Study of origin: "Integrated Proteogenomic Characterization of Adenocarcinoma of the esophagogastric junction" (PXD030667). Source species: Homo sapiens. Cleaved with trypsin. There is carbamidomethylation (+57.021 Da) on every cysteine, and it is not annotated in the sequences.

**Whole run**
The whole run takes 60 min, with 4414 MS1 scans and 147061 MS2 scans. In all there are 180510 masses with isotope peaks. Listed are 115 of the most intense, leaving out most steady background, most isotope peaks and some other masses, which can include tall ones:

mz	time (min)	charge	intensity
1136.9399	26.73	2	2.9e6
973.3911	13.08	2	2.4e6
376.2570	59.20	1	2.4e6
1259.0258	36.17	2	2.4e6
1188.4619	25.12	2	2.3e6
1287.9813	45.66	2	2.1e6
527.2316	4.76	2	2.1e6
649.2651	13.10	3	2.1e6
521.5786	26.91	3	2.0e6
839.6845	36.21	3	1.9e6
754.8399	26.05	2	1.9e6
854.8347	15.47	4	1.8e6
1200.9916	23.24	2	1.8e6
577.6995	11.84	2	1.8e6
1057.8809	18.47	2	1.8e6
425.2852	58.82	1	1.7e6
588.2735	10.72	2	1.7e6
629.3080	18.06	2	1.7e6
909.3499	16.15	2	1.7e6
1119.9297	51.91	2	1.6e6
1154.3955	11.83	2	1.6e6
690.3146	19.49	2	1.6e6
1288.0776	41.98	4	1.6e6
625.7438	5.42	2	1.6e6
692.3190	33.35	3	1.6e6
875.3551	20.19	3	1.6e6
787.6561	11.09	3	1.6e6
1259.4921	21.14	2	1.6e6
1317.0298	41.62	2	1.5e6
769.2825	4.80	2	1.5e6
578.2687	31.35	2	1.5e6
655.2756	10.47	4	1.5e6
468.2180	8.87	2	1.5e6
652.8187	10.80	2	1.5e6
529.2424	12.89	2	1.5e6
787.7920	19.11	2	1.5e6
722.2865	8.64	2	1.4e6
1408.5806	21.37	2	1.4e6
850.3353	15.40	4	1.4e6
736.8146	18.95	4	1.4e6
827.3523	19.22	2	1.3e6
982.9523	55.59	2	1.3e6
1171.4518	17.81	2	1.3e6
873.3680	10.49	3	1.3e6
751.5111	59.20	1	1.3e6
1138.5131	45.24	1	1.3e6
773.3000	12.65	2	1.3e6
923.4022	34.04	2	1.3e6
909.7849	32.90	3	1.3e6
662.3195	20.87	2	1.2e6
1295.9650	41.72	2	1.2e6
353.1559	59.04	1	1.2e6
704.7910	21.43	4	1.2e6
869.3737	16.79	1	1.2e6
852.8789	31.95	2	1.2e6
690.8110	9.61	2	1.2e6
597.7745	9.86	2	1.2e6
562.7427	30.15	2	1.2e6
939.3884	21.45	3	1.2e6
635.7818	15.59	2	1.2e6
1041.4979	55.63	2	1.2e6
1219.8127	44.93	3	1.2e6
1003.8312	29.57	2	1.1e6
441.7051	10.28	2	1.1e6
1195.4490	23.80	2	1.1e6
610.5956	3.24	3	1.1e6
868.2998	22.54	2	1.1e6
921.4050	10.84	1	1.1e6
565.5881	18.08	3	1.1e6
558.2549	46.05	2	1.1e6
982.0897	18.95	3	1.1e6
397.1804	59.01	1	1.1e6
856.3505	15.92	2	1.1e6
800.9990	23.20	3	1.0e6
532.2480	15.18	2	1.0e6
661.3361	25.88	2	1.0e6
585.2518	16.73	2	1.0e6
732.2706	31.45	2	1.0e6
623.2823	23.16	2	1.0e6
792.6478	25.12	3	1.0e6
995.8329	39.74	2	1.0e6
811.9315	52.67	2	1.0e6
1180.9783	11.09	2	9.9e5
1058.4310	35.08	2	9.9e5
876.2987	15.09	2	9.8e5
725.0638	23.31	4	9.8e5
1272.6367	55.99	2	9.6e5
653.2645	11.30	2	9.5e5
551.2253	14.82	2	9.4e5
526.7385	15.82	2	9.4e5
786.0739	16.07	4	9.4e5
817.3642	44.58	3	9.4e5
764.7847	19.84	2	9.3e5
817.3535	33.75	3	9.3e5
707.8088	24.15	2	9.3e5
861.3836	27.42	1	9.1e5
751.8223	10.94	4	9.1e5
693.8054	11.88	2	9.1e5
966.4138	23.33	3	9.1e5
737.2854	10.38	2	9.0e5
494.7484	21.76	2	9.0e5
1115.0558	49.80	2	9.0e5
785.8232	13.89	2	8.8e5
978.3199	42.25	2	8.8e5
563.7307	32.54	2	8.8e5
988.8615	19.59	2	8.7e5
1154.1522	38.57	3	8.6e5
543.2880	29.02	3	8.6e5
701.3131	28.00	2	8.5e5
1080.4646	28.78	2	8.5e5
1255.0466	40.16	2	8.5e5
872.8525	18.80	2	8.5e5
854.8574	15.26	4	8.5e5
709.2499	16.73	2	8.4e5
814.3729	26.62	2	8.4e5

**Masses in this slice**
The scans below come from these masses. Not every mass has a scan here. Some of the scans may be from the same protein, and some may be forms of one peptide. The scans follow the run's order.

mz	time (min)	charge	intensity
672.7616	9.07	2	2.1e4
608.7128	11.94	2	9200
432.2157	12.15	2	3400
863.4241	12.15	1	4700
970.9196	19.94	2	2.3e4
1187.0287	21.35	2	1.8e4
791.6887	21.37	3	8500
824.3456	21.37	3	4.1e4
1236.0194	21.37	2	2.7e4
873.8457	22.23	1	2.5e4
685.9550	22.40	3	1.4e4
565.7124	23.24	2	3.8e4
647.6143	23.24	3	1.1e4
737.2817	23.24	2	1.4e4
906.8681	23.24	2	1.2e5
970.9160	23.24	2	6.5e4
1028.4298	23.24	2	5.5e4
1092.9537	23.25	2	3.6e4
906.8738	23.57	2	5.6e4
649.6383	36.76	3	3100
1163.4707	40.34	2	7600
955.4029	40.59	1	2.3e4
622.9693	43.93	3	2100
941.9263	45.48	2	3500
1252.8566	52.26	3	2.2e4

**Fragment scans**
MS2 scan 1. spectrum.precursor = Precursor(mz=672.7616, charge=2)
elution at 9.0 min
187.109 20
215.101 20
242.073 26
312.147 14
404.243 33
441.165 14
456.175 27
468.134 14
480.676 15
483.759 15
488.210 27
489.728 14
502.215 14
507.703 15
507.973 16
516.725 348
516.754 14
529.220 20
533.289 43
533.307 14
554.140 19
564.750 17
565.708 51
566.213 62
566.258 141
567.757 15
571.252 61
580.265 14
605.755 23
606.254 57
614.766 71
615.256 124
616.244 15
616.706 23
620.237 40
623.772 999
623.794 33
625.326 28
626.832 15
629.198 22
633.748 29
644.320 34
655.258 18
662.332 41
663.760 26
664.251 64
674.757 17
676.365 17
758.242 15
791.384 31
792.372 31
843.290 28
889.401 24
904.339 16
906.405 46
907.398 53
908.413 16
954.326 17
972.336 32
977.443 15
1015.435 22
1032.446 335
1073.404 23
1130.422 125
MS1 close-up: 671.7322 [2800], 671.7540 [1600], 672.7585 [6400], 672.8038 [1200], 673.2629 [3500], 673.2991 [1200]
Fragment assignments: y3 at 404.243, y4 at 533.289, y5 at 662.332, y6 at 791.384, y7 at 906.405, y8 at 1073.404, y9 at 1130.422, y9++ at 565.708, y10++ at 615.256, b2 at 215.101, b5 at 554.140, y5-H2O at 644.320, y8-H3PO4++ at 488.210, y9-H3PO4 at 1032.446, y9-H3PO4++ at 516.725, y10-H3PO4++ at 566.258, y10-H2O++ at 606.254, b5-H3PO4 at 456.175, b8-H3PO4 at 843.290, b9-H3PO4 at 972.336, a2 at 187.109, parent-H3PO4++ at 623.772, parent-H2O++ at 663.760, parent-NH3++ at 664.251, y9++ 13C at 566.213
Suggested sequence: DVGS[+79.9663]DEEEEKK
P(correct): 99%
Source protein: Heat shock protein HSP 90-alpha (HSP90AA1, P07900) (or a close relative)

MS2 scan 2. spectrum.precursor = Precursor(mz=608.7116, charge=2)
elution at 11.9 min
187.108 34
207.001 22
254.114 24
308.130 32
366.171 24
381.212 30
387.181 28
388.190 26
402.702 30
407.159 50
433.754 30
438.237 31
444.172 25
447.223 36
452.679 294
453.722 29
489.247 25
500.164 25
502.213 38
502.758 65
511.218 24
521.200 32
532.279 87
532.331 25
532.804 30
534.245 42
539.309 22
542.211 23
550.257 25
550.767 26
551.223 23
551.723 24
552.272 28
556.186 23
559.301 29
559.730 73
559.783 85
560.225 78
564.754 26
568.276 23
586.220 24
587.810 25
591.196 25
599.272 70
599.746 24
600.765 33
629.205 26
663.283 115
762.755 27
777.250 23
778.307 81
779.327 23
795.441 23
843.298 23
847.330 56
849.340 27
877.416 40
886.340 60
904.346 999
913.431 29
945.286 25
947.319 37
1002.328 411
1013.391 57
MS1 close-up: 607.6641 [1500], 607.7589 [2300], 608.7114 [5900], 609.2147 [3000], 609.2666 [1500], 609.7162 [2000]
Against scan 1, the neutral mass is about 128.10 Da lighter. Moved by the same mass: that scan's y5 to 534.245 (y4 here), y6 to 663.283 (y5 here), y7 to 778.307 (y6 here), y9 to 1002.328 (y8 here).
Fragment assignments: y4 at 534.245, y5 at 663.283, y6 at 778.307, y8 at 1002.328, y3-H2O at 387.181, y7-H3PO4 at 847.330, y8-H3PO4 at 904.346, y8-H3PO4++ at 452.679, y9-H3PO4++ at 502.213, b3-H2O at 254.114, b8-H3PO4 at 843.298, a2 at 187.108, parent-H3PO4++ at 559.730
Suggested sequence: DVGS[+79.9663]DEEEEK
P(correct): 99%
Source protein: Heat shock protein HSP 90-alpha (HSP90AA1, P07900) (or a close relative)

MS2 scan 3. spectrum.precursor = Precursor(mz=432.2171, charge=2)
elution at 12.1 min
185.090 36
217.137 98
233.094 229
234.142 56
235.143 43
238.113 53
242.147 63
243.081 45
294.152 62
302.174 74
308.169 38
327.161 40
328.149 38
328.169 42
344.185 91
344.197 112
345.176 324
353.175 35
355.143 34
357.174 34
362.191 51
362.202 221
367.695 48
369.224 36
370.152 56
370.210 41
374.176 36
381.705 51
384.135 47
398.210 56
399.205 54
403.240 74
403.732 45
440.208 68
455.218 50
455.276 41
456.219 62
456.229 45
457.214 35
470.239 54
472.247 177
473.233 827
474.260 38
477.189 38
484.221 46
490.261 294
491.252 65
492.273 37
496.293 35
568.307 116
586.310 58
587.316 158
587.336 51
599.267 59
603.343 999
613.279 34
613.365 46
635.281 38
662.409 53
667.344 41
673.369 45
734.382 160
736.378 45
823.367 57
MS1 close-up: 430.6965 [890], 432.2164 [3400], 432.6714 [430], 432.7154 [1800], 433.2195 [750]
Fragment assignments: y2 at 234.142, y3 at 362.202, y4 at 490.261, y5 at 603.343, y5++ at 302.174, y6 at 734.382, y6++ at 367.695, b3 at 374.176, y3-H2O at 344.197, y3-NH3 at 345.176, y4-H2O at 472.247, y4-NH3 at 473.233, y5-NH3 at 586.310, b2-H2O at 243.081, b4-H2O at 484.221, a2 at 233.094, int(LQ) at 242.147
Suggested sequence: EMLQQSK
P(correct): 85%
Source protein: Heat shock protein HSP 90-alpha (HSP90AA1, P07900) (or a close relative)

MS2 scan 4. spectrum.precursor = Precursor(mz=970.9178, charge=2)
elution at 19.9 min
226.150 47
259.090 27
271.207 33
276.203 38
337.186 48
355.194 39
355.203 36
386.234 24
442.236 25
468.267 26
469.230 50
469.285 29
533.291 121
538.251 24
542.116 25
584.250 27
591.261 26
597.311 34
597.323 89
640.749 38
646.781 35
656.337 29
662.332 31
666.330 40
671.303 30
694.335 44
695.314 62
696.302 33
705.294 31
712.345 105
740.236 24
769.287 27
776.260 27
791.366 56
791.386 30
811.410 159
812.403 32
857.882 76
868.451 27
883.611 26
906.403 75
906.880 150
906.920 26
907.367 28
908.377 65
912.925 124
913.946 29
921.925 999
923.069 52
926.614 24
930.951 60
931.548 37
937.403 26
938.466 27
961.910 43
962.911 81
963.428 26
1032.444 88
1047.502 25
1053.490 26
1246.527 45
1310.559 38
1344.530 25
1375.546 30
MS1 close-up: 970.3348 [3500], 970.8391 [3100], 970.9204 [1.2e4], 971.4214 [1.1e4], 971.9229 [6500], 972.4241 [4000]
Compared with scan 1, this peptide measures about 596.31 Da heavier. Recurring here: scan 1's y4, y5, y6 and y7. Shifted by that mass: scan 1's b2 to 811.410 (b7 here).
Fragment assignments: y4 at 533.291, y5 at 662.332, y6 at 791.386, y7 at 906.403, y11 at 1344.530, y15++ at 906.880, b3 at 355.194, b5 at 597.323, b6 at 712.345, b7 at 811.410, b8 at 868.451, b13++ at 769.287, y3-H2O at 386.234, y9-H3PO4 at 1032.444, y11-H3PO4 at 1246.527, y15-H3PO4++ at 857.882, b3-H2O at 337.186, b6-H2O at 694.335, b6-NH3 at 695.314, b9-H3PO4++ at 469.230, b11-H3PO4++ at 591.261, b12-H3PO4 at 1310.559, parent-H3PO4++ at 921.925, parent-H2O++ at 961.910, int(EE) at 259.090, int(PEIED) at 584.250
Suggested sequence: KPEIEDVGS[+79.9663]DEEEEKK
P(correct): 99%
Source protein: Heat shock protein HSP 90-alpha (HSP90AA1, P07900) (or a close relative)

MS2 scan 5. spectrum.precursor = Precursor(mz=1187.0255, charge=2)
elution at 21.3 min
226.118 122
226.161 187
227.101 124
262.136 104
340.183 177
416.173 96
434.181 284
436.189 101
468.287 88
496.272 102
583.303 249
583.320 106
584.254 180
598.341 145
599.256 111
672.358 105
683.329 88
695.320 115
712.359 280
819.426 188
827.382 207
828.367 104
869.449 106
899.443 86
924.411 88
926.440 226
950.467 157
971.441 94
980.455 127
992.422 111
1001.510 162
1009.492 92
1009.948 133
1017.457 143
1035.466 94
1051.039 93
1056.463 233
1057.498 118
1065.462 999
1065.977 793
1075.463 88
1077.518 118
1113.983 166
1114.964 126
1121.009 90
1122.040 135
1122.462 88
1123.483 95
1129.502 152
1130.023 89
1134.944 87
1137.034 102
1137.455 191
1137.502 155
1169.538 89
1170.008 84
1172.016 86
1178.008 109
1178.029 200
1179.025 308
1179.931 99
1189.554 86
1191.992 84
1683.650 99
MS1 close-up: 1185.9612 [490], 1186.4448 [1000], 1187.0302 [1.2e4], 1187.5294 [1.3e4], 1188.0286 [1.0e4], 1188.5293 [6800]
Fragment assignments: y2 at 262.136, y4 at 434.181, y7 at 819.426, y9 at 1077.518, y19++ at 1065.462, y20++ at 1129.502, b5 at 583.303, b6 at 712.359, b7 at 827.382, b8 at 926.440, b11++ at 584.254, b15 at 1683.650, b19++ at 1056.463, b20++ at 1113.983, y4-H2O at 416.173, y6-H2O at 672.358, y20-NH3++ at 1121.009, b2-H2O at 226.118, b2-NH3 at 227.101, b6-NH3 at 695.320, b10-NH3 at 1035.466, parent-H2O++ at 1178.029, int(PEI) at 340.183
Suggested sequence: DKPEIEDVGS[-18.0106]DEEEEKKDGDK
P(correct): 55%
Other possibilities: DKPEIEDVGSD[-18.0106]EEEEKKDGDK (10%); DKPEIEDVGSDE[-18.0106]EEEKKDGDK (5%); DKPEIEDVGSDEE[-18.0106]EEKKDGDK (5%)
The doubt is over which residue is modified.
Source protein: Heat shock protein HSP 90-alpha (HSP90AA1, P07900) (or a close relative), if the peptide is right

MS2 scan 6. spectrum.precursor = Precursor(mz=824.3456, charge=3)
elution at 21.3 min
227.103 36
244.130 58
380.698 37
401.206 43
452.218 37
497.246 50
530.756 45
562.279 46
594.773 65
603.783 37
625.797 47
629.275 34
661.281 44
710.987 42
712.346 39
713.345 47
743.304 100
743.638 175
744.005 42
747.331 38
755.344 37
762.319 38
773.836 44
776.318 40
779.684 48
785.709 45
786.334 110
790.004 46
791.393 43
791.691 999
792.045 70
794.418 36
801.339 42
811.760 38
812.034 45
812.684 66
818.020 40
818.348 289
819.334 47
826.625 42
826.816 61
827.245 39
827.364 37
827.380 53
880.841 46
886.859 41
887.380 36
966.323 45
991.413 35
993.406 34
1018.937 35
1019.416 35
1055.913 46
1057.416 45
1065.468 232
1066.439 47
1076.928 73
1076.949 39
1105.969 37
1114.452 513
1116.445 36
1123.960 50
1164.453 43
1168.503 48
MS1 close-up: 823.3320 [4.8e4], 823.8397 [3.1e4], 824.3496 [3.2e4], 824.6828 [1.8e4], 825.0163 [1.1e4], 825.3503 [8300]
Fragment assignments: y5 at 562.279, y10++ at 603.783, y11++ at 661.281, y19++ at 1114.452, y19+++ at 743.304, b2 at 244.130, b6 at 712.346, b7 at 827.380, b14++ at 826.816, b17++ at 1019.416, b18++ at 1076.949, y7-H2O++ at 401.206, y10-H2O++ at 594.773, y14-H3PO4++ at 773.836, y18-NH3++ at 1057.416, y19-H3PO4++ at 1065.468, b2-NH3 at 227.103, b4-H2O at 452.218, parent-H3PO4+++ at 791.691, parent-H2O+++ at 818.348, y19+++ 13C at 743.638
Suggested sequence: DKPEIEDVGS[+79.9663]DEEEEKKDGDK
P(correct): 90%
Source protein: Heat shock protein HSP 90-alpha (HSP90AA1, P07900) (or a close relative)

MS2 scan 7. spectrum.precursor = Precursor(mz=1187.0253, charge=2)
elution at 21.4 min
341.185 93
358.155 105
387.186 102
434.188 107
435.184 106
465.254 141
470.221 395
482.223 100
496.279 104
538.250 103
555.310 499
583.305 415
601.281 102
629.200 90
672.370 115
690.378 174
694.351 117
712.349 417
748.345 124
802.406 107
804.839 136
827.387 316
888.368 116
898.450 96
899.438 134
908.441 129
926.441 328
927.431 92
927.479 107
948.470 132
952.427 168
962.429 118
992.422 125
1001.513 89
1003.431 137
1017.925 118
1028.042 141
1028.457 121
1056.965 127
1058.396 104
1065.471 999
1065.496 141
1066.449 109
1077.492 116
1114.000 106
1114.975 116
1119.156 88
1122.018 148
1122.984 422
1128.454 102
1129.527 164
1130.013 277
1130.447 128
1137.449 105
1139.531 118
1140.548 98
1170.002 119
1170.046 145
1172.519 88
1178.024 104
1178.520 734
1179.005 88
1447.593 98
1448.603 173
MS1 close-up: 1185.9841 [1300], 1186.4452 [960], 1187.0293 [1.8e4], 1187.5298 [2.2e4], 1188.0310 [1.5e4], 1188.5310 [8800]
Against scan 6, this peptide measures about 97.98 Da lighter. Recurring here: that scan's b6 and b7. Shifted by that mass, divided by the ion's charge: scan 6's y19++ to 1065.471.
Fragment assignments: y4 at 434.188, y6 at 690.378, y8 at 948.470, y9 at 1077.492, y13 at 1447.593, y17++ at 952.427, y19++ at 1065.471, y20++ at 1129.527, b3 at 341.185, b4 at 470.221, b5 at 583.305, b6 at 712.349, b7 at 827.387, b8 at 926.441, b20++ at 1114.000, y6-H2O at 672.370, y7-NH3 at 802.406, y19-NH3++ at 1056.965, b6-H2O at 694.351, b8-H2O at 908.441, a5 at 555.310, a8 at 898.450, parent-H2O++ at 1178.024, parent-NH3++ at 1178.520, int(EEK) at 387.186, y13 13C at 1448.603
Suggested sequence: DKPEIEDVGS[-18.0106]DEEEEKKDGDK
P(correct): 65%
Other possibilities: DKPEIEDVGSD[-18.0106]EEEEKKDGDK (15%); DKPEIEDVGSDE[-18.0106]EEEKKDGDK (10%)
The doubt is over which residue is modified.
Source protein: Heat shock protein HSP 90-alpha (HSP90AA1, P07900) (or a close relative)

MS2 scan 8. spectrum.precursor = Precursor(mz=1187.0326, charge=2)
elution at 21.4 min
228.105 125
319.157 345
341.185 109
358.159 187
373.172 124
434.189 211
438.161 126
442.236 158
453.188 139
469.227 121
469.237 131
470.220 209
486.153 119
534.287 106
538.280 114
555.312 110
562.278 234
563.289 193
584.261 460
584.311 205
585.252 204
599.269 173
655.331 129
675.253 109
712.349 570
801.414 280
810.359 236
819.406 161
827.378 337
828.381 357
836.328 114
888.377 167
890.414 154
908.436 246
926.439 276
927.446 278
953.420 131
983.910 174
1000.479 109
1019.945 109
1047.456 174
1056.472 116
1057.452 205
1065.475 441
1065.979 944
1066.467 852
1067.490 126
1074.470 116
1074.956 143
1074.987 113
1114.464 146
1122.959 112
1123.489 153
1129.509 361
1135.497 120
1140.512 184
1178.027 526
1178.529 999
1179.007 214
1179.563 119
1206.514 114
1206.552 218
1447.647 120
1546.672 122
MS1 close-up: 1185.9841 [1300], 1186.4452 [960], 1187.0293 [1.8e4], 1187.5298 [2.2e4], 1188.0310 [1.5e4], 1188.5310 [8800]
Against scan 6, the neutral mass is about 97.96 Da lighter. Recurring here: that scan's b6, b7 and y5. Shifted by that mass, divided by the ion's charge: that scan's y19++ to 1065.475.
Fragment assignments: y3 at 319.157, y4 at 434.189, y5 at 562.278, y7 at 819.406, y10 at 1206.552, y13 at 1447.647, y14 at 1546.672, y19++ at 1065.475, y20++ at 1129.509, b3 at 341.185, b4 at 470.220, b6 at 712.349, b7 at 827.378, b8 at 926.439, b11++ at 584.261, b19++ at 1056.472, y7-H2O at 801.414, b7-NH3 at 810.359, b8-H2O at 908.436, b19-H2O++ at 1047.456, parent-H2O++ at 1178.027, parent-NH3++ at 1178.529, int(IED) at 358.159, int(PEIE) at 469.227, b7 13C at 828.381, b8 13C at 927.446, y19++ 13C at 1065.979
Suggested sequence: DKPEIEDVGS[-18.0106]DEEEEKKDGDK
P(correct): 70%
Other possibilities: DKPEIEDVGSD[-18.0106]EEEEKKDGDK (15%)
The doubt is over which residue is modified.
Source protein: Heat shock protein HSP 90-alpha (HSP90AA1, P07900) (or a close relative)

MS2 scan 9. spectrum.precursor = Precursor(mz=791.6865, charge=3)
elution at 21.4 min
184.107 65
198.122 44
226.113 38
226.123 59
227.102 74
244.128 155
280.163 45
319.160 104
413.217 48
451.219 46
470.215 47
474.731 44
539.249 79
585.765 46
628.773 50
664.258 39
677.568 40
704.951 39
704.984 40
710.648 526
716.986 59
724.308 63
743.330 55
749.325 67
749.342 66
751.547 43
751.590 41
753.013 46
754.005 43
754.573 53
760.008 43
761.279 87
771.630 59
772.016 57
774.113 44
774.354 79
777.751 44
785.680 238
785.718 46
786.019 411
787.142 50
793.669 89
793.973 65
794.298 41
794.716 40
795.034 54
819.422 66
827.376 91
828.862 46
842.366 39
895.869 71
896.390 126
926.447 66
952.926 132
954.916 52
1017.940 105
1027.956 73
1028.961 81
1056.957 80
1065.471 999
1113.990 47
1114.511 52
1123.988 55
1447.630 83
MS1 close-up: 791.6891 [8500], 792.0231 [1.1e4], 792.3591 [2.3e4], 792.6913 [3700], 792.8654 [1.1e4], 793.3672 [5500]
Fragment assignments: y3 at 319.160, y7 at 819.422, y8++ at 474.731, y9++ at 539.249, y13 at 1447.630, y13++ at 724.308, y16++ at 895.869, y19++ at 1065.471, y19+++ at 710.648, b2 at 244.128, b7 at 827.376, b8 at 926.447, b18++ at 1027.956, b20++ at 1113.990, y19-NH3++ at 1056.957, b2-H2O at 226.123, b2-NH3 at 227.102, parent-H2O+++ at 785.680, parent-NH3+++ at 786.019
Suggested sequence: DKPEIEDVGS[-18.0106]DEEEEKKDGDK
P(correct): 25%
Other possibilities: DKPEIEDVGSD[-18.0106]EEEEKKDGDK (5%)
The doubt is over which residue is modified.
Source protein: Heat shock protein HSP 90-alpha (HSP90AA1, P07900) (or a close relative), if the peptide is right

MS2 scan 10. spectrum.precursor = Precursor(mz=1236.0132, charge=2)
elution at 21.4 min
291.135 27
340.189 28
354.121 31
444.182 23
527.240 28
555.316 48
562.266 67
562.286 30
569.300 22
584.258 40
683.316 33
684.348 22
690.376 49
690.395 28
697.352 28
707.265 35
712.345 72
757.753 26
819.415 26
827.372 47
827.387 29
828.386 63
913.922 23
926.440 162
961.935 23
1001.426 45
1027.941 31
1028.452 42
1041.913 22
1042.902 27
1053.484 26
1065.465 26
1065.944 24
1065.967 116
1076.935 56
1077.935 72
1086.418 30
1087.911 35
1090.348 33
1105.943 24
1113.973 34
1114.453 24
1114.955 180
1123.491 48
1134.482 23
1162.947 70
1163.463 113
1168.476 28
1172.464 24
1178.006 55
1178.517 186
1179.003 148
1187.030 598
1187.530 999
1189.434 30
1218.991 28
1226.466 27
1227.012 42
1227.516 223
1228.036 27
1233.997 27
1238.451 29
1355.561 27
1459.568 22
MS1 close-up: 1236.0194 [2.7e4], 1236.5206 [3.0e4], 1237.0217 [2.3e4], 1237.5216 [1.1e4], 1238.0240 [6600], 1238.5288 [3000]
The same neutral mass as scan 6, at another charge and at about the same time. Recurring here: that scan's b6, b7, b18++, y5 and y19++.
Fragment assignments: y5 at 562.286, y6 at 690.376, y7 at 819.415, y17++ at 1001.426, y18++ at 1065.944, y19++ at 1114.453, y20++ at 1178.517, b6 at 712.345, b7 at 827.372, b8 at 926.440, b18++ at 1076.935, b20++ at 1162.947, y19-H3PO4++ at 1065.465, y19-NH3++ at 1105.943, b11-H3PO4++ at 584.258, b18-H3PO4++ at 1027.941, b20-H3PO4++ at 1113.973, a6 at 684.348, parent-H3PO4++ at 1187.030, parent-H2O++ at 1227.012, parent-NH3++ at 1227.516, int(PEIEDV) at 683.316, b18-H3PO4++ 13C at 1028.452, parent-H3PO4++ 13C at 1187.530
Suggested sequence: DKPEIEDVGS[+79.9663]DEEEEKKDGDK
P(correct): 99%
Source protein: Heat shock protein HSP 90-alpha (HSP90AA1, P07900) (or a close relative)

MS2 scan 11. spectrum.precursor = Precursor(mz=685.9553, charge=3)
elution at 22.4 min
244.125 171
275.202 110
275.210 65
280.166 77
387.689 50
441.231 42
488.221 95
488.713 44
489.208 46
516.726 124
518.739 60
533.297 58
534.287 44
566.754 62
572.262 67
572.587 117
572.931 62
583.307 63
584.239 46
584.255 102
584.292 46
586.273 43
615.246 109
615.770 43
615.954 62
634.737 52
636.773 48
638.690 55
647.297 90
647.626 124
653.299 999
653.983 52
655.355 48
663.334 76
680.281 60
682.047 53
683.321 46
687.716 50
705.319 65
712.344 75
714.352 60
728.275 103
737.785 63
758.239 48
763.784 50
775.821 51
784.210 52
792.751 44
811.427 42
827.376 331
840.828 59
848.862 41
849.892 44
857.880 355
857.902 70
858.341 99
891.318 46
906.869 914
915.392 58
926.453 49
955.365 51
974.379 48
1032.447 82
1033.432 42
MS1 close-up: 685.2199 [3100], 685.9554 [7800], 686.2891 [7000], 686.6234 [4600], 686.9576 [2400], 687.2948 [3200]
Against scan 4, this peptide measures about 115.02 Da heavier. Shared peaks include that scan's y4 and y15++. Shifted by that mass: that scan's b5 to 712.344 (b6 here), b6 to 827.376 (b7 here), b7 to 926.453 (b8 here).
Fragment assignments: y2 at 275.210, y4 at 533.297, y10++ at 615.246, y14++ at 858.341, y15++ at 906.869, b2 at 244.125, b5 at 583.307, b6 at 712.344, b7 at 827.376, b8 at 926.453, b15++ at 891.318, b16++ at 955.365, y8-H3PO4++ at 488.221, y9-H3PO4 at 1032.447, y9-H3PO4++ at 516.726, y12-H2O++ at 728.275, y15-H3PO4++ at 857.880, b11-H3PO4++ at 584.255, parent-H3PO4+++ at 653.299, parent-NH3+++ at 680.281, int(PEIEDV) at 683.321
Suggested sequence: DKPEIEDVGS[+79.9663]DEEEEKK
P(correct): 99%
Source protein: Heat shock protein HSP 90-alpha (HSP90AA1, P07900) (or a close relative)

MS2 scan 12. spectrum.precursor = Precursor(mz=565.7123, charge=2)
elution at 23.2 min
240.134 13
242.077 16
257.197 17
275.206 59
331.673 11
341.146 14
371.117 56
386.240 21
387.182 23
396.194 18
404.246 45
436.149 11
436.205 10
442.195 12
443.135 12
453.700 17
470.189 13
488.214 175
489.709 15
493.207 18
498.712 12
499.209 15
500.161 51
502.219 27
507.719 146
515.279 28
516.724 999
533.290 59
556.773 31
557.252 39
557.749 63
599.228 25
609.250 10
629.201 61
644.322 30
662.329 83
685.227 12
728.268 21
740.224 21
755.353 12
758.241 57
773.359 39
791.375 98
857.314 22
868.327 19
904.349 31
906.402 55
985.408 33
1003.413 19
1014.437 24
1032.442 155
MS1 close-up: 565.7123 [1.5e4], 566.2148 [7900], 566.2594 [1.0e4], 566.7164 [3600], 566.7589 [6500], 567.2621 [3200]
Compared with scan 1, the neutral mass is about 214.10 Da lighter. Recurring here: that scan's y3, y4, y5, y6 and y7.
Fragment assignments: y2 at 275.206, y3 at 404.246, y4 at 533.290, y5 at 662.329, y5++ at 331.673, y6 at 791.375, y6++ at 396.194, y7 at 906.402, y7++ at 453.700, y2-H2O at 257.197, y3-H2O at 386.240, y4-H2O at 515.279, y5-H2O at 644.322, y6-H2O at 773.359, y6-H2O++ at 387.182, y8-H3PO4++ at 488.214, b3-H3PO4 at 242.077, b4-H3PO4 at 371.117, b5-H3PO4 at 500.161, b6-H3PO4 at 629.201, b7-H3PO4 at 758.241, parent-H3PO4++ at 516.724
Suggested sequence: GS[+79.9663]DEEEEKK
P(correct): 99%
Source protein: Heat shock protein HSP 90-alpha (HSP90AA1, P07900) (or a close relative)

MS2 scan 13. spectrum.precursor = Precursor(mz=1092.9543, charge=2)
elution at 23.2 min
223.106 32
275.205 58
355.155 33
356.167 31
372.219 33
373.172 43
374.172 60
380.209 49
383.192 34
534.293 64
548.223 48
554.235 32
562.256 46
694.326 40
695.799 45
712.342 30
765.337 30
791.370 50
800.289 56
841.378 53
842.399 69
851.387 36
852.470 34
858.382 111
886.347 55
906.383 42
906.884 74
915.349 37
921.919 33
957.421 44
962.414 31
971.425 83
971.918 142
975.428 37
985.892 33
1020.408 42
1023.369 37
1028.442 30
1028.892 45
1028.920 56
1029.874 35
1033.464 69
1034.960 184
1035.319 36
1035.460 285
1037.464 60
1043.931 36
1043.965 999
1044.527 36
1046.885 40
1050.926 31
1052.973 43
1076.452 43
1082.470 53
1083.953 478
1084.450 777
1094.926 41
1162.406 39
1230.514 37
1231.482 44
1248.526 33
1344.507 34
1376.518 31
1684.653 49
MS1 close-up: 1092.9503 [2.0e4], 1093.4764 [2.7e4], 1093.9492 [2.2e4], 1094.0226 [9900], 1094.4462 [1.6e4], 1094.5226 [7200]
Compared with scan 11, this peptide measures about 129.05 Da heavier. Shared peaks include that scan's y2 and y15++. Shifted by that mass: that scan's b2 to 373.172 (b3 here), b5 to 712.342 (b6 here), b6 to 841.378 (b7 here).
Fragment assignments: y2 at 275.205, y6 at 791.370, y7 at 906.383, y11 at 1344.507, y15++ at 906.884, y17++ at 1028.442, b3 at 373.172, b6 at 712.342, b7 at 841.378, y8-H3PO4 at 975.428, y16-H3PO4++ at 921.919, y16-NH3++ at 962.414, b3-H2O at 355.155, b6-H2O at 694.326, b9-H2O at 1037.464, b12-H2O at 1376.518, parent-H3PO4++ at 1043.965, parent-H2O++ at 1083.953, parent-NH3++ at 1084.450
Suggested sequence: EDKPEIEDVGS[+79.9663]DEEEEKK
P(correct): 70%
Source protein: Heat shock protein HSP 90-alpha (HSP90AA1, P07900), if the peptide is right

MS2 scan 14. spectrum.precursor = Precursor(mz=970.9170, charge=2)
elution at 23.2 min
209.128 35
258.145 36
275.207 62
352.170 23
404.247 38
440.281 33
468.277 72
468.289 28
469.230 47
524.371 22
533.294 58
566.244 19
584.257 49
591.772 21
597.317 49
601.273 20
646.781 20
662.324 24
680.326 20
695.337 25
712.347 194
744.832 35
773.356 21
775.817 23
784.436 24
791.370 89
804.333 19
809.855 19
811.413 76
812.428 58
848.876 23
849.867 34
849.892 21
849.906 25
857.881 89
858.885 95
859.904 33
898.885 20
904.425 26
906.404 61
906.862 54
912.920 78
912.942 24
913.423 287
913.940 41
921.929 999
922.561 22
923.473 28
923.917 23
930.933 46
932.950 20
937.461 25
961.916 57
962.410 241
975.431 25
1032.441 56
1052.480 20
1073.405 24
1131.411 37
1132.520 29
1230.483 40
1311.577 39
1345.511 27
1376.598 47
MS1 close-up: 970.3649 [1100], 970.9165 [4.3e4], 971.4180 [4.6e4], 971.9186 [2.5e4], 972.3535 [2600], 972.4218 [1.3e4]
The same precursor as scan 4, but 3 min later. Recurring here: that scan's b5, b6, b7, y4, y5, y6, y7 and y15++.
Fragment assignments: y2 at 275.207, y3 at 404.247, y4 at 533.294, y5 at 662.324, y6 at 791.370, y7 at 906.404, y8 at 1073.405, y15++ at 906.862, b4 at 468.277, b5 at 597.317, b6 at 712.347, b7 at 811.413, y6-H2O at 773.356, y8-H3PO4 at 975.431, y9-H3PO4 at 1032.441, y13-H3PO4++ at 744.832, y15-H3PO4++ at 857.881, b2-NH3 at 209.128, b6-NH3 at 695.337, b9-H3PO4 at 937.461, b9-H3PO4++ at 469.230, b10-H3PO4 at 1052.480, b15-H3PO4++ at 848.876, a4 at 440.281, parent-H3PO4++ at 921.929, parent-H2O++ at 961.916, parent-NH3++ at 962.410, int(EK) at 258.145
Suggested sequence: KPEIEDVGS[+79.9663]DEEEEKK
P(correct): 99%
Source protein: Heat shock protein HSP 90-alpha (HSP90AA1, P07900) (or a close relative)

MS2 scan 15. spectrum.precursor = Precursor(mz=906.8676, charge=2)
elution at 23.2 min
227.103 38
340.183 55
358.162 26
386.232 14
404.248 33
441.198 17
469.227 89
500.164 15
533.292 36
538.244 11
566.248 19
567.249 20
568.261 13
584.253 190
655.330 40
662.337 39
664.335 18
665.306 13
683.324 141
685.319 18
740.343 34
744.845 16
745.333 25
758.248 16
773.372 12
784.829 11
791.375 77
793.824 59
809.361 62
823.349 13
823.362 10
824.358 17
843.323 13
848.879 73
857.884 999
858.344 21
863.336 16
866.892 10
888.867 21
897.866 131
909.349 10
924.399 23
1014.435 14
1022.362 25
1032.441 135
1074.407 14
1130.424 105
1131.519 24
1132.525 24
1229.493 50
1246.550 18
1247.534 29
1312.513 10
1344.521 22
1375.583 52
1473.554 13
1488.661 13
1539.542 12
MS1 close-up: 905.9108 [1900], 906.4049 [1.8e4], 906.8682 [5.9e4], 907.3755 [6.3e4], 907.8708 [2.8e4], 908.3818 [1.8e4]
Against scan 14, this peptide measures about 128.10 Da lighter. The peaks in common include scan 14's y3, y4, y5 and y6. Shifted by that mass: that scan's b4 to 340.183 (b3 here), b5 to 469.227 (b4 here), b6 to 584.253 (b5 here), b7 to 683.324 (b6 here).
Fragment assignments: y3 at 404.248, y4 at 533.292, y5 at 662.337, y6 at 791.375, y9 at 1130.424, y10 at 1229.493, y11 at 1344.521, y12 at 1473.554, y13++ at 793.824, y14++ at 858.344, b2 at 227.103, b3 at 340.183, b4 at 469.227, b5 at 584.253, b6 at 683.324, b7 at 740.343, b9 at 1022.362, y3-H2O at 386.232, y6-H2O at 773.372, y9-H3PO4 at 1032.441, y10-H3PO4 at 1131.519, y11-H3PO4 at 1246.550, y12-H3PO4 at 1375.583, y13-H3PO4 at 1488.661, y13-H3PO4++ at 744.845, b5-H2O at 566.248, b6-H2O at 665.306, b8-H3PO4 at 809.361, b9-H3PO4 at 924.399, b14-H3PO4++ at 784.829, a6 at 655.330, parent-H3PO4++ at 857.884, parent-H2O++ at 897.866, int(IED) at 358.162, y10-H3PO4 13C at 1132.525
Suggested sequence: PEIEDVGS[+79.9663]DEEEEKK
P(correct): 99%
Source protein: Heat shock protein HSP 90-alpha (HSP90AA1, P07900) (or a close relative)

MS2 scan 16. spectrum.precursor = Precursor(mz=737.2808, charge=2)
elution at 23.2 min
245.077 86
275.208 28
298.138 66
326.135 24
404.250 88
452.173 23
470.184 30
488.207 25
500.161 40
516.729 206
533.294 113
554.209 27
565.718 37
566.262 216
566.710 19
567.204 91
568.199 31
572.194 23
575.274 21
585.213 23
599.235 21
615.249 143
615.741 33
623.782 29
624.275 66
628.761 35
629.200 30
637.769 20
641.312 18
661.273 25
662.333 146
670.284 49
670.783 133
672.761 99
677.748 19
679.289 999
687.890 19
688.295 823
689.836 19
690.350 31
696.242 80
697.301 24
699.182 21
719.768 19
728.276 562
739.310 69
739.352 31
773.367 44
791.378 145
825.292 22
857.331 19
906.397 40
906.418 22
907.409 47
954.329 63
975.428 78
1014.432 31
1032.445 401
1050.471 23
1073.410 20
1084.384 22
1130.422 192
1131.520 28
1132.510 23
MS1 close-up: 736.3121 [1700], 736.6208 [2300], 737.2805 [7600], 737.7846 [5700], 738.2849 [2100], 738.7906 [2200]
Compared with scan 1, this peptide measures about 129.04 Da heavier. Recurring here: that scan's y4, y5, y6, y7, y8, y9, y9++ and y10++.
Fragment assignments: y2 at 275.208, y3 at 404.250, y4 at 533.294, y5 at 662.333, y6 at 791.378, y7 at 906.397, y8 at 1073.410, y9 at 1130.422, y9++ at 565.718, y10++ at 615.249, y11++ at 672.761, b2 at 245.077, y6-H2O at 773.367, y8-H3PO4 at 975.428, y9-H3PO4 at 1032.445, y9-H3PO4++ at 516.729, y10-H3PO4 at 1131.520, y10-H3PO4++ at 566.262, y11-H3PO4++ at 623.782, b3-H2O at 326.135, b5-H3PO4 at 470.184, b6-H3PO4 at 585.213, parent-H3PO4++ at 688.295, parent-H2O++ at 728.276
Suggested sequence: EDVGS[+79.9663]DEEEEKK
P(correct): 99%
Source protein: Heat shock protein HSP 90-alpha (HSP90AA1, P07900) (or a close relative)

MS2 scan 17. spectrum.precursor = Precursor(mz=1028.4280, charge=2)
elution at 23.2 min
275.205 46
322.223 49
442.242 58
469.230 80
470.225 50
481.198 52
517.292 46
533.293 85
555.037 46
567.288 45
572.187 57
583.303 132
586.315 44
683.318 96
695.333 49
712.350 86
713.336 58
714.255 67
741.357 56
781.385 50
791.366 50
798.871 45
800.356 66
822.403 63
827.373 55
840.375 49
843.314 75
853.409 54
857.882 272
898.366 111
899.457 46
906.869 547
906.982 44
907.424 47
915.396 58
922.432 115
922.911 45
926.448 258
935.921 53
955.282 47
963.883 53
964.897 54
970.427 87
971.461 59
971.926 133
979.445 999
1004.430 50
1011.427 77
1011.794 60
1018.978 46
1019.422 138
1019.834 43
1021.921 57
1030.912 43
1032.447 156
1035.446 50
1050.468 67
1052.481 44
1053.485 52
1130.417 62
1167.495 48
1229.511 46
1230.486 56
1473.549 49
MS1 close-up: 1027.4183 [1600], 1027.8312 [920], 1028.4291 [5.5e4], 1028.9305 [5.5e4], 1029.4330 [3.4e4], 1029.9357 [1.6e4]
The same neutral mass as scan 11, at another charge. Shared peaks include that scan's b5, b6, b7, b8, y2, y4 and y15++.
Fragment assignments: y2 at 275.205, y4 at 533.293, y6 at 791.366, y9 at 1130.417, y10 at 1229.511, y12 at 1473.549, y15++ at 906.869, b4 at 470.225, b5 at 583.303, b6 at 712.350, b7 at 827.373, b8 at 926.448, y9-H3PO4 at 1032.447, y15-H3PO4++ at 857.882, y15-NH3++ at 898.366, b6-NH3 at 695.333, b10-H3PO4 at 1052.481, b11-H3PO4 at 1167.495, parent-H3PO4++ at 979.445, parent-H2O++ at 1019.422, int(PEIE) at 469.230, int(PEIEDV) at 683.318, b10-H3PO4 13C at 1053.485
Suggested sequence: DKPEIEDVGS[+79.9663]DEEEEKK
P(correct): 99%
Source protein: Heat shock protein HSP 90-alpha (HSP90AA1, P07900) (or a close relative)

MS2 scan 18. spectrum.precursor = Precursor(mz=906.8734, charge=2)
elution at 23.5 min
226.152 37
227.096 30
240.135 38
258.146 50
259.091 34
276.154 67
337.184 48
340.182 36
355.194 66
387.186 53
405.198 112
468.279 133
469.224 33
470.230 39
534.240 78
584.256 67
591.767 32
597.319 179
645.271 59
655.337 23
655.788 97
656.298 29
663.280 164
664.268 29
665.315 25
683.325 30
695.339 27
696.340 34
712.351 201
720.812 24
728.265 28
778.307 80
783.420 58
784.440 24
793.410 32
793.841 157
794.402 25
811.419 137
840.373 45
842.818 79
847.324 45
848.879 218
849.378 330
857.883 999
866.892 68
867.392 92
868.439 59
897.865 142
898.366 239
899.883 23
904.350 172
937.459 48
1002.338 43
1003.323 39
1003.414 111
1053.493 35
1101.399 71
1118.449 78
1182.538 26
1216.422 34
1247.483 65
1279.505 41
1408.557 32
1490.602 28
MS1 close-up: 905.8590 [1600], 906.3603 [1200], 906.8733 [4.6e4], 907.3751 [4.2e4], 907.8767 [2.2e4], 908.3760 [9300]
Relative to scan 14, the neutral mass is about 128.09 Da lighter. Shared peaks include that scan's b4, b5, b6 and b7. Moved by the same mass: scan 14's y3 to 276.154 (y2 here), y4 to 405.198 (y3 here), y5 to 534.240 (y4 here), y6 to 663.280 (y5 here), y7 to 778.307 (y6 here).
Fragment assignments: y2 at 276.154, y3 at 405.198, y4 at 534.240, y5 at 663.280, y6 at 778.307, y8 at 1002.338, y9 at 1101.399, y10 at 1216.422, y14++ at 842.818, b2 at 226.152, b3 at 355.194, b4 at 468.279, b5 at 597.319, b6 at 712.351, b7 at 811.419, b8 at 868.439, b11 at 1279.505, b12 at 1408.557, y2-H2O at 258.146, y3-H2O at 387.186, y5-H2O at 645.271, y7-H3PO4 at 847.324, y8-H3PO4 at 904.350, y9-H3PO4 at 1003.414, y10-H3PO4 at 1118.449, y11-H3PO4 at 1247.483, y14-H3PO4++ at 793.841, b3-H2O at 337.184, b7-H2O at 793.410, b7-NH3 at 794.402, b9-H3PO4 at 937.459, b12-H3PO4++ at 655.788, a7 at 783.420, parent-H3PO4++ at 857.883, parent-H2O++ at 897.865, parent-NH3++ at 898.366, int(EE) at 259.091, int(PEIED) at 584.256, int(PEIEDV) at 683.325
Suggested sequence: KPEIEDVGS[+79.9663]DEEEEK
P(correct): 99%
Source protein: Heat shock protein HSP 90-alpha (HSP90AA1, P07900) (or a close relative)

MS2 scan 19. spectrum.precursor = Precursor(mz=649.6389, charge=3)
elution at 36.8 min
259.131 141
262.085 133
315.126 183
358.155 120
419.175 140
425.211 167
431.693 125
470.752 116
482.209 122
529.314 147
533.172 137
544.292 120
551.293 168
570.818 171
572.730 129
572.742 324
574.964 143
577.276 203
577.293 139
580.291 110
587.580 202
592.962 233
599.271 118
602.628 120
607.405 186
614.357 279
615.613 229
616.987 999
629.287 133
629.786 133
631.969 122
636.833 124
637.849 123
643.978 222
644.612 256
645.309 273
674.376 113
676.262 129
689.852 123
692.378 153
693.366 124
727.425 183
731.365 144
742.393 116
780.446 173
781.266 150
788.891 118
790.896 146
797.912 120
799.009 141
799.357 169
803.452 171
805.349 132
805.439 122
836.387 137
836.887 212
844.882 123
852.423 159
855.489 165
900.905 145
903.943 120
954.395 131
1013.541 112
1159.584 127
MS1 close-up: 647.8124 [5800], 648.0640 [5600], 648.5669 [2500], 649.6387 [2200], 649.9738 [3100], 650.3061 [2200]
Fragment assignments: y5 at 577.276, y7 at 803.452, y8++ at 470.752, b10++ at 572.742, b11++ at 629.287, b15++ at 836.387, b16++ at 900.905, y2-NH3 at 259.131, b6-H2O at 580.291, b11-H3PO4 at 1159.584, b12-H3PO4++ at 636.833, parent-H3PO4+++ at 616.987, parent-NH3+++ at 643.978, b11++ 13C at 629.786, b15++ 13C at 836.887
Suggested sequence: AGSPERES[+79.9663]IHILSVDEK
P(correct): 60%
Other possibilities: AGS[+79.9663]PERESIHILSVDEK (30%)
The doubt is over which residue is modified.
Source protein: CWF19-like protein 2 (CWF19L2, Q2TBE0)

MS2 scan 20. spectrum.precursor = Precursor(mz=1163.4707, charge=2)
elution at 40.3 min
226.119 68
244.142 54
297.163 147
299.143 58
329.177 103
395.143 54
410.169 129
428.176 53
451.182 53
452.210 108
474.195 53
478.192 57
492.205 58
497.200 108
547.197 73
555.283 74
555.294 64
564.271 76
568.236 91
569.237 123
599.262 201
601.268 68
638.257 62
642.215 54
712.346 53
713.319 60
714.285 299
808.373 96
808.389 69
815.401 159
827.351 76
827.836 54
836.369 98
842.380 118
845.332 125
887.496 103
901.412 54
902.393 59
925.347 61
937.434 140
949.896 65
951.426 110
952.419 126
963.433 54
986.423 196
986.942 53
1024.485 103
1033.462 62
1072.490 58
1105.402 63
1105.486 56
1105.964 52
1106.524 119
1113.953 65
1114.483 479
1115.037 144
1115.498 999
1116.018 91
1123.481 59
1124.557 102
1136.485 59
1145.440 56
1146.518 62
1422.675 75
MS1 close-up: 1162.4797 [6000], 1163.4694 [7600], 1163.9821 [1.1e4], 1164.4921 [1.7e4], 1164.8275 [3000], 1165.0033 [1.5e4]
Fragment assignments: y4 at 599.262, y5 at 714.285, y6 at 842.380, y13++ at 827.351, y16++ at 949.896, b3 at 428.176, b8 at 845.332, b10 at 1105.402, y8-H3PO4 at 1024.485, y17-H3PO4++ at 951.426, b3-H2O at 410.169, b4-H2O at 497.200, b5-H2O at 568.236, a2 at 299.143, parent-H3PO4++ at 1114.483
Suggested sequence: YYTSASGDEMVS[+79.9663]LKDYCTR
P(correct): 99%
Source protein: Heat shock protein HSP 90-alpha (HSP90AA1, P07900)

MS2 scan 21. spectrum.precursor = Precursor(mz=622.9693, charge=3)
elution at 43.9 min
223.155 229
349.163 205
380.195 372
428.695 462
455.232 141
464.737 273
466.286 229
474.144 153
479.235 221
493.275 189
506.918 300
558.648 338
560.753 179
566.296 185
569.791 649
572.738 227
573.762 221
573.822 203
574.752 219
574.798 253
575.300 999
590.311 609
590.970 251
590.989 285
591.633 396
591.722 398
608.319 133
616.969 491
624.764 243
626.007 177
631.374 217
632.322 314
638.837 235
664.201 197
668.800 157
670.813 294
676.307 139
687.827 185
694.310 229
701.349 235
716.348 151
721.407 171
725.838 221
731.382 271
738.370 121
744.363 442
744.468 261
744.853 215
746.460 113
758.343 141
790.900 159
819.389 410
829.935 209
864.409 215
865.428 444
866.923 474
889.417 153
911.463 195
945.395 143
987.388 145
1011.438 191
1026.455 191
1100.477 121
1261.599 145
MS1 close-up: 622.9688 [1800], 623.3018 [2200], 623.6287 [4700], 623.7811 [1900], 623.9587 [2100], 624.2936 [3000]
Fragment assignments: y5 at 631.374, y6 at 744.468, y7 at 911.463, y11++ at 687.827, y12++ at 744.363, y14++ at 865.428, b3 at 380.195, b4 at 493.275, b7 at 819.389, y9-NH3++ at 573.762, y11-H3PO4++ at 638.837, b10-H3PO4++ at 569.791, a2 at 223.155, parent-H3PO4+++ at 590.311, parent-H2O+++ at 616.969
Suggested sequence: HLEINPDHS[+79.9663]IIETLR
P(correct): 98%
Source protein: Heat shock protein HSP 90-alpha (HSP90AA1, P07900)

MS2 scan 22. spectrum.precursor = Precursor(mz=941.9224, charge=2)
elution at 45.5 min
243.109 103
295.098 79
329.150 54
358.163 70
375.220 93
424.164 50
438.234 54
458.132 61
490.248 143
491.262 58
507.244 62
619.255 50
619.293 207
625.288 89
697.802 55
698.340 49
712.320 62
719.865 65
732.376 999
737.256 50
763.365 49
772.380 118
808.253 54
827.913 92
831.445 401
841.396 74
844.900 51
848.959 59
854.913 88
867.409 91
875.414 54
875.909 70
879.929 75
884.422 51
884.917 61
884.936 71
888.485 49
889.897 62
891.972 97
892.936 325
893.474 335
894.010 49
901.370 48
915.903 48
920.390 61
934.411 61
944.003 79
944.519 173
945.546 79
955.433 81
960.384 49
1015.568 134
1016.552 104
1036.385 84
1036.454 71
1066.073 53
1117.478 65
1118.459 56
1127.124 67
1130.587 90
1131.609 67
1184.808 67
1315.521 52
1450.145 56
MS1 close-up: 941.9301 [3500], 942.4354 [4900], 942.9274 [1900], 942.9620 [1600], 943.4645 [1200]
Fragment assignments: y3 at 375.220, y4 at 490.248, y5 at 619.293, y6 at 732.376, y7 at 831.445, y8 at 944.519, y9 at 1015.568, y10 at 1130.587, y15++ at 884.917, b2 at 243.109, y15-H2O++ at 875.909, parent-H3PO4++ at 892.936, int(LED) at 358.163
Suggested sequence: NQSQS[+79.9663]QDALVLEDVEK
P(correct): 60%
Other possibilities: NQS[+79.9663]QSQDALVLEDVEK (40%)
The doubt is over which residue is modified.
Source protein: ATP-binding cassette sub-family C member 2 (ABCC2, Q92887)

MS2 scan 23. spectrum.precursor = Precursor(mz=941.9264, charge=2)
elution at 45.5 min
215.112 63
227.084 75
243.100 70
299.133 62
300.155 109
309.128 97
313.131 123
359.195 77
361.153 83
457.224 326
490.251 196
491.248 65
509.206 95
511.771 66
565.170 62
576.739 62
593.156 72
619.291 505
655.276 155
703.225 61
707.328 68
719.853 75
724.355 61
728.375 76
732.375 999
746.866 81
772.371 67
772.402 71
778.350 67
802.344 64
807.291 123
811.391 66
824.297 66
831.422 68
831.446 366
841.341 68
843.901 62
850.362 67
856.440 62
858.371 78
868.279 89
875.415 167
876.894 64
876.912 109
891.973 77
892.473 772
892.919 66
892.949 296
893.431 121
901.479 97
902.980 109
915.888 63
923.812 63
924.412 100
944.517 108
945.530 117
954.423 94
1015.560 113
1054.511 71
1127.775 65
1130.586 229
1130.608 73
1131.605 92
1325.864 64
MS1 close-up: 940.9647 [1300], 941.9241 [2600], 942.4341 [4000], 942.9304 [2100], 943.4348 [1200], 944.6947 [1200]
Fragment assignments: y4 at 490.251, y5 at 619.291, y6 at 732.375, y7 at 831.446, y8 at 944.517, y9 at 1015.560, y10 at 1130.586, b7 at 868.279, y13-H3PO4++ at 728.375, b6-H3PO4 at 655.276, b8-H3PO4 at 841.341, b9-H3PO4 at 954.423, a2 at 215.112, int(DAL) at 300.155, int(VLED) at 457.224
Suggested sequence: NQSQS[+79.9663]QDALVLEDVEK
P(correct): 75%
Other possibilities: NQS[+79.9663]QSQDALVLEDVEK (20%)
The doubt is over which residue is modified.
Source protein: ATP-binding cassette sub-family C member 2 (ABCC2, Q92887)

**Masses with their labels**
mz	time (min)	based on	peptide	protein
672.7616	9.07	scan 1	DVGS[+79.9663]DEEEEKK	HSP90AA1 (or a close relative)
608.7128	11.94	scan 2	DVGS[+79.9663]DEEEEK	HSP90AA1 (or a close relative)
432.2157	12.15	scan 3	EMLQQSK	HSP90AA1 (or a close relative)
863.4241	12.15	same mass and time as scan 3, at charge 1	EMLQQSK	HSP90AA1 (or a close relative)
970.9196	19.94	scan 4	KPEIEDVGS[+79.9663]DEEEEKK	HSP90AA1 (or a close relative)
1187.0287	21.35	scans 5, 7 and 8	DKPEIEDVGS[-18.0106]DEEEEKKDGDK (site uncertain)	HSP90AA1 (or a close relative)
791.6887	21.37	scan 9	DKPEIEDVGS[-18.0106]DEEEEKKDGDK (only a guess)	HSP90AA1 (or a close relative), if the peptide is right
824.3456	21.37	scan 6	DKPEIEDVGS[+79.9663]DEEEEKKDGDK	HSP90AA1 (or a close relative)
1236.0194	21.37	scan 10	DKPEIEDVGS[+79.9663]DEEEEKKDGDK	HSP90AA1 (or a close relative)
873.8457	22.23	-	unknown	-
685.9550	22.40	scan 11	DKPEIEDVGS[+79.9663]DEEEEKK	HSP90AA1 (or a close relative)
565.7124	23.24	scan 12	GS[+79.9663]DEEEEKK	HSP90AA1 (or a close relative)
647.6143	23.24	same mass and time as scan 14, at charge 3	KPEIEDVGS[+79.9663]DEEEEKK	HSP90AA1 (or a close relative)
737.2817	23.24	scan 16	EDVGS[+79.9663]DEEEEKK	HSP90AA1 (or a close relative)
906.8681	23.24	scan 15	PEIEDVGS[+79.9663]DEEEEKK	HSP90AA1 (or a close relative)
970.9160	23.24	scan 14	KPEIEDVGS[+79.9663]DEEEEKK	HSP90AA1 (or a close relative)
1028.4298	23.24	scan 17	DKPEIEDVGS[+79.9663]DEEEEKK	HSP90AA1 (or a close relative)
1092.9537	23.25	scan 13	EDKPEIEDVGS[+79.9663]DEEEEKK (uncertain)	HSP90AA1, if the peptide is right
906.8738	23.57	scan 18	KPEIEDVGS[+79.9663]DEEEEK	HSP90AA1 (or a close relative)
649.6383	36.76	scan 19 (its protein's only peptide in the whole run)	AGSPERES[+79.9663]IHILSVDEK (site uncertain)	CWF19L2 (rests on one peptide)
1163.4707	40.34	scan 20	YYTSASGDEMVS[+79.9663]LKDYCTR	HSP90AA1
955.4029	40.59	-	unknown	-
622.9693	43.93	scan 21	HLEINPDHS[+79.9663]IIETLR	HSP90AA1
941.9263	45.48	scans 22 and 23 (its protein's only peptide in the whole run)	NQSQS[+79.9663]QDALVLEDVEK (site uncertain)	ABCC2 (rests on one peptide)
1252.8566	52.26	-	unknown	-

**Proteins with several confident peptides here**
- Scans 1, 2, 3, 4, 6, 7, 8, 10, 11, 12, 14, 15, 16, 17, 18, 20 and 21: 12 peptides of Heat shock protein HSP 90-alpha (HSP90AA1, P07900). These scans cover residues 254-274, 401-407, 465-483 and 633-647 of its 732 residues. 10 of the peptides could also come from a close relative. Scans 5, 9 and 13 may belong here too.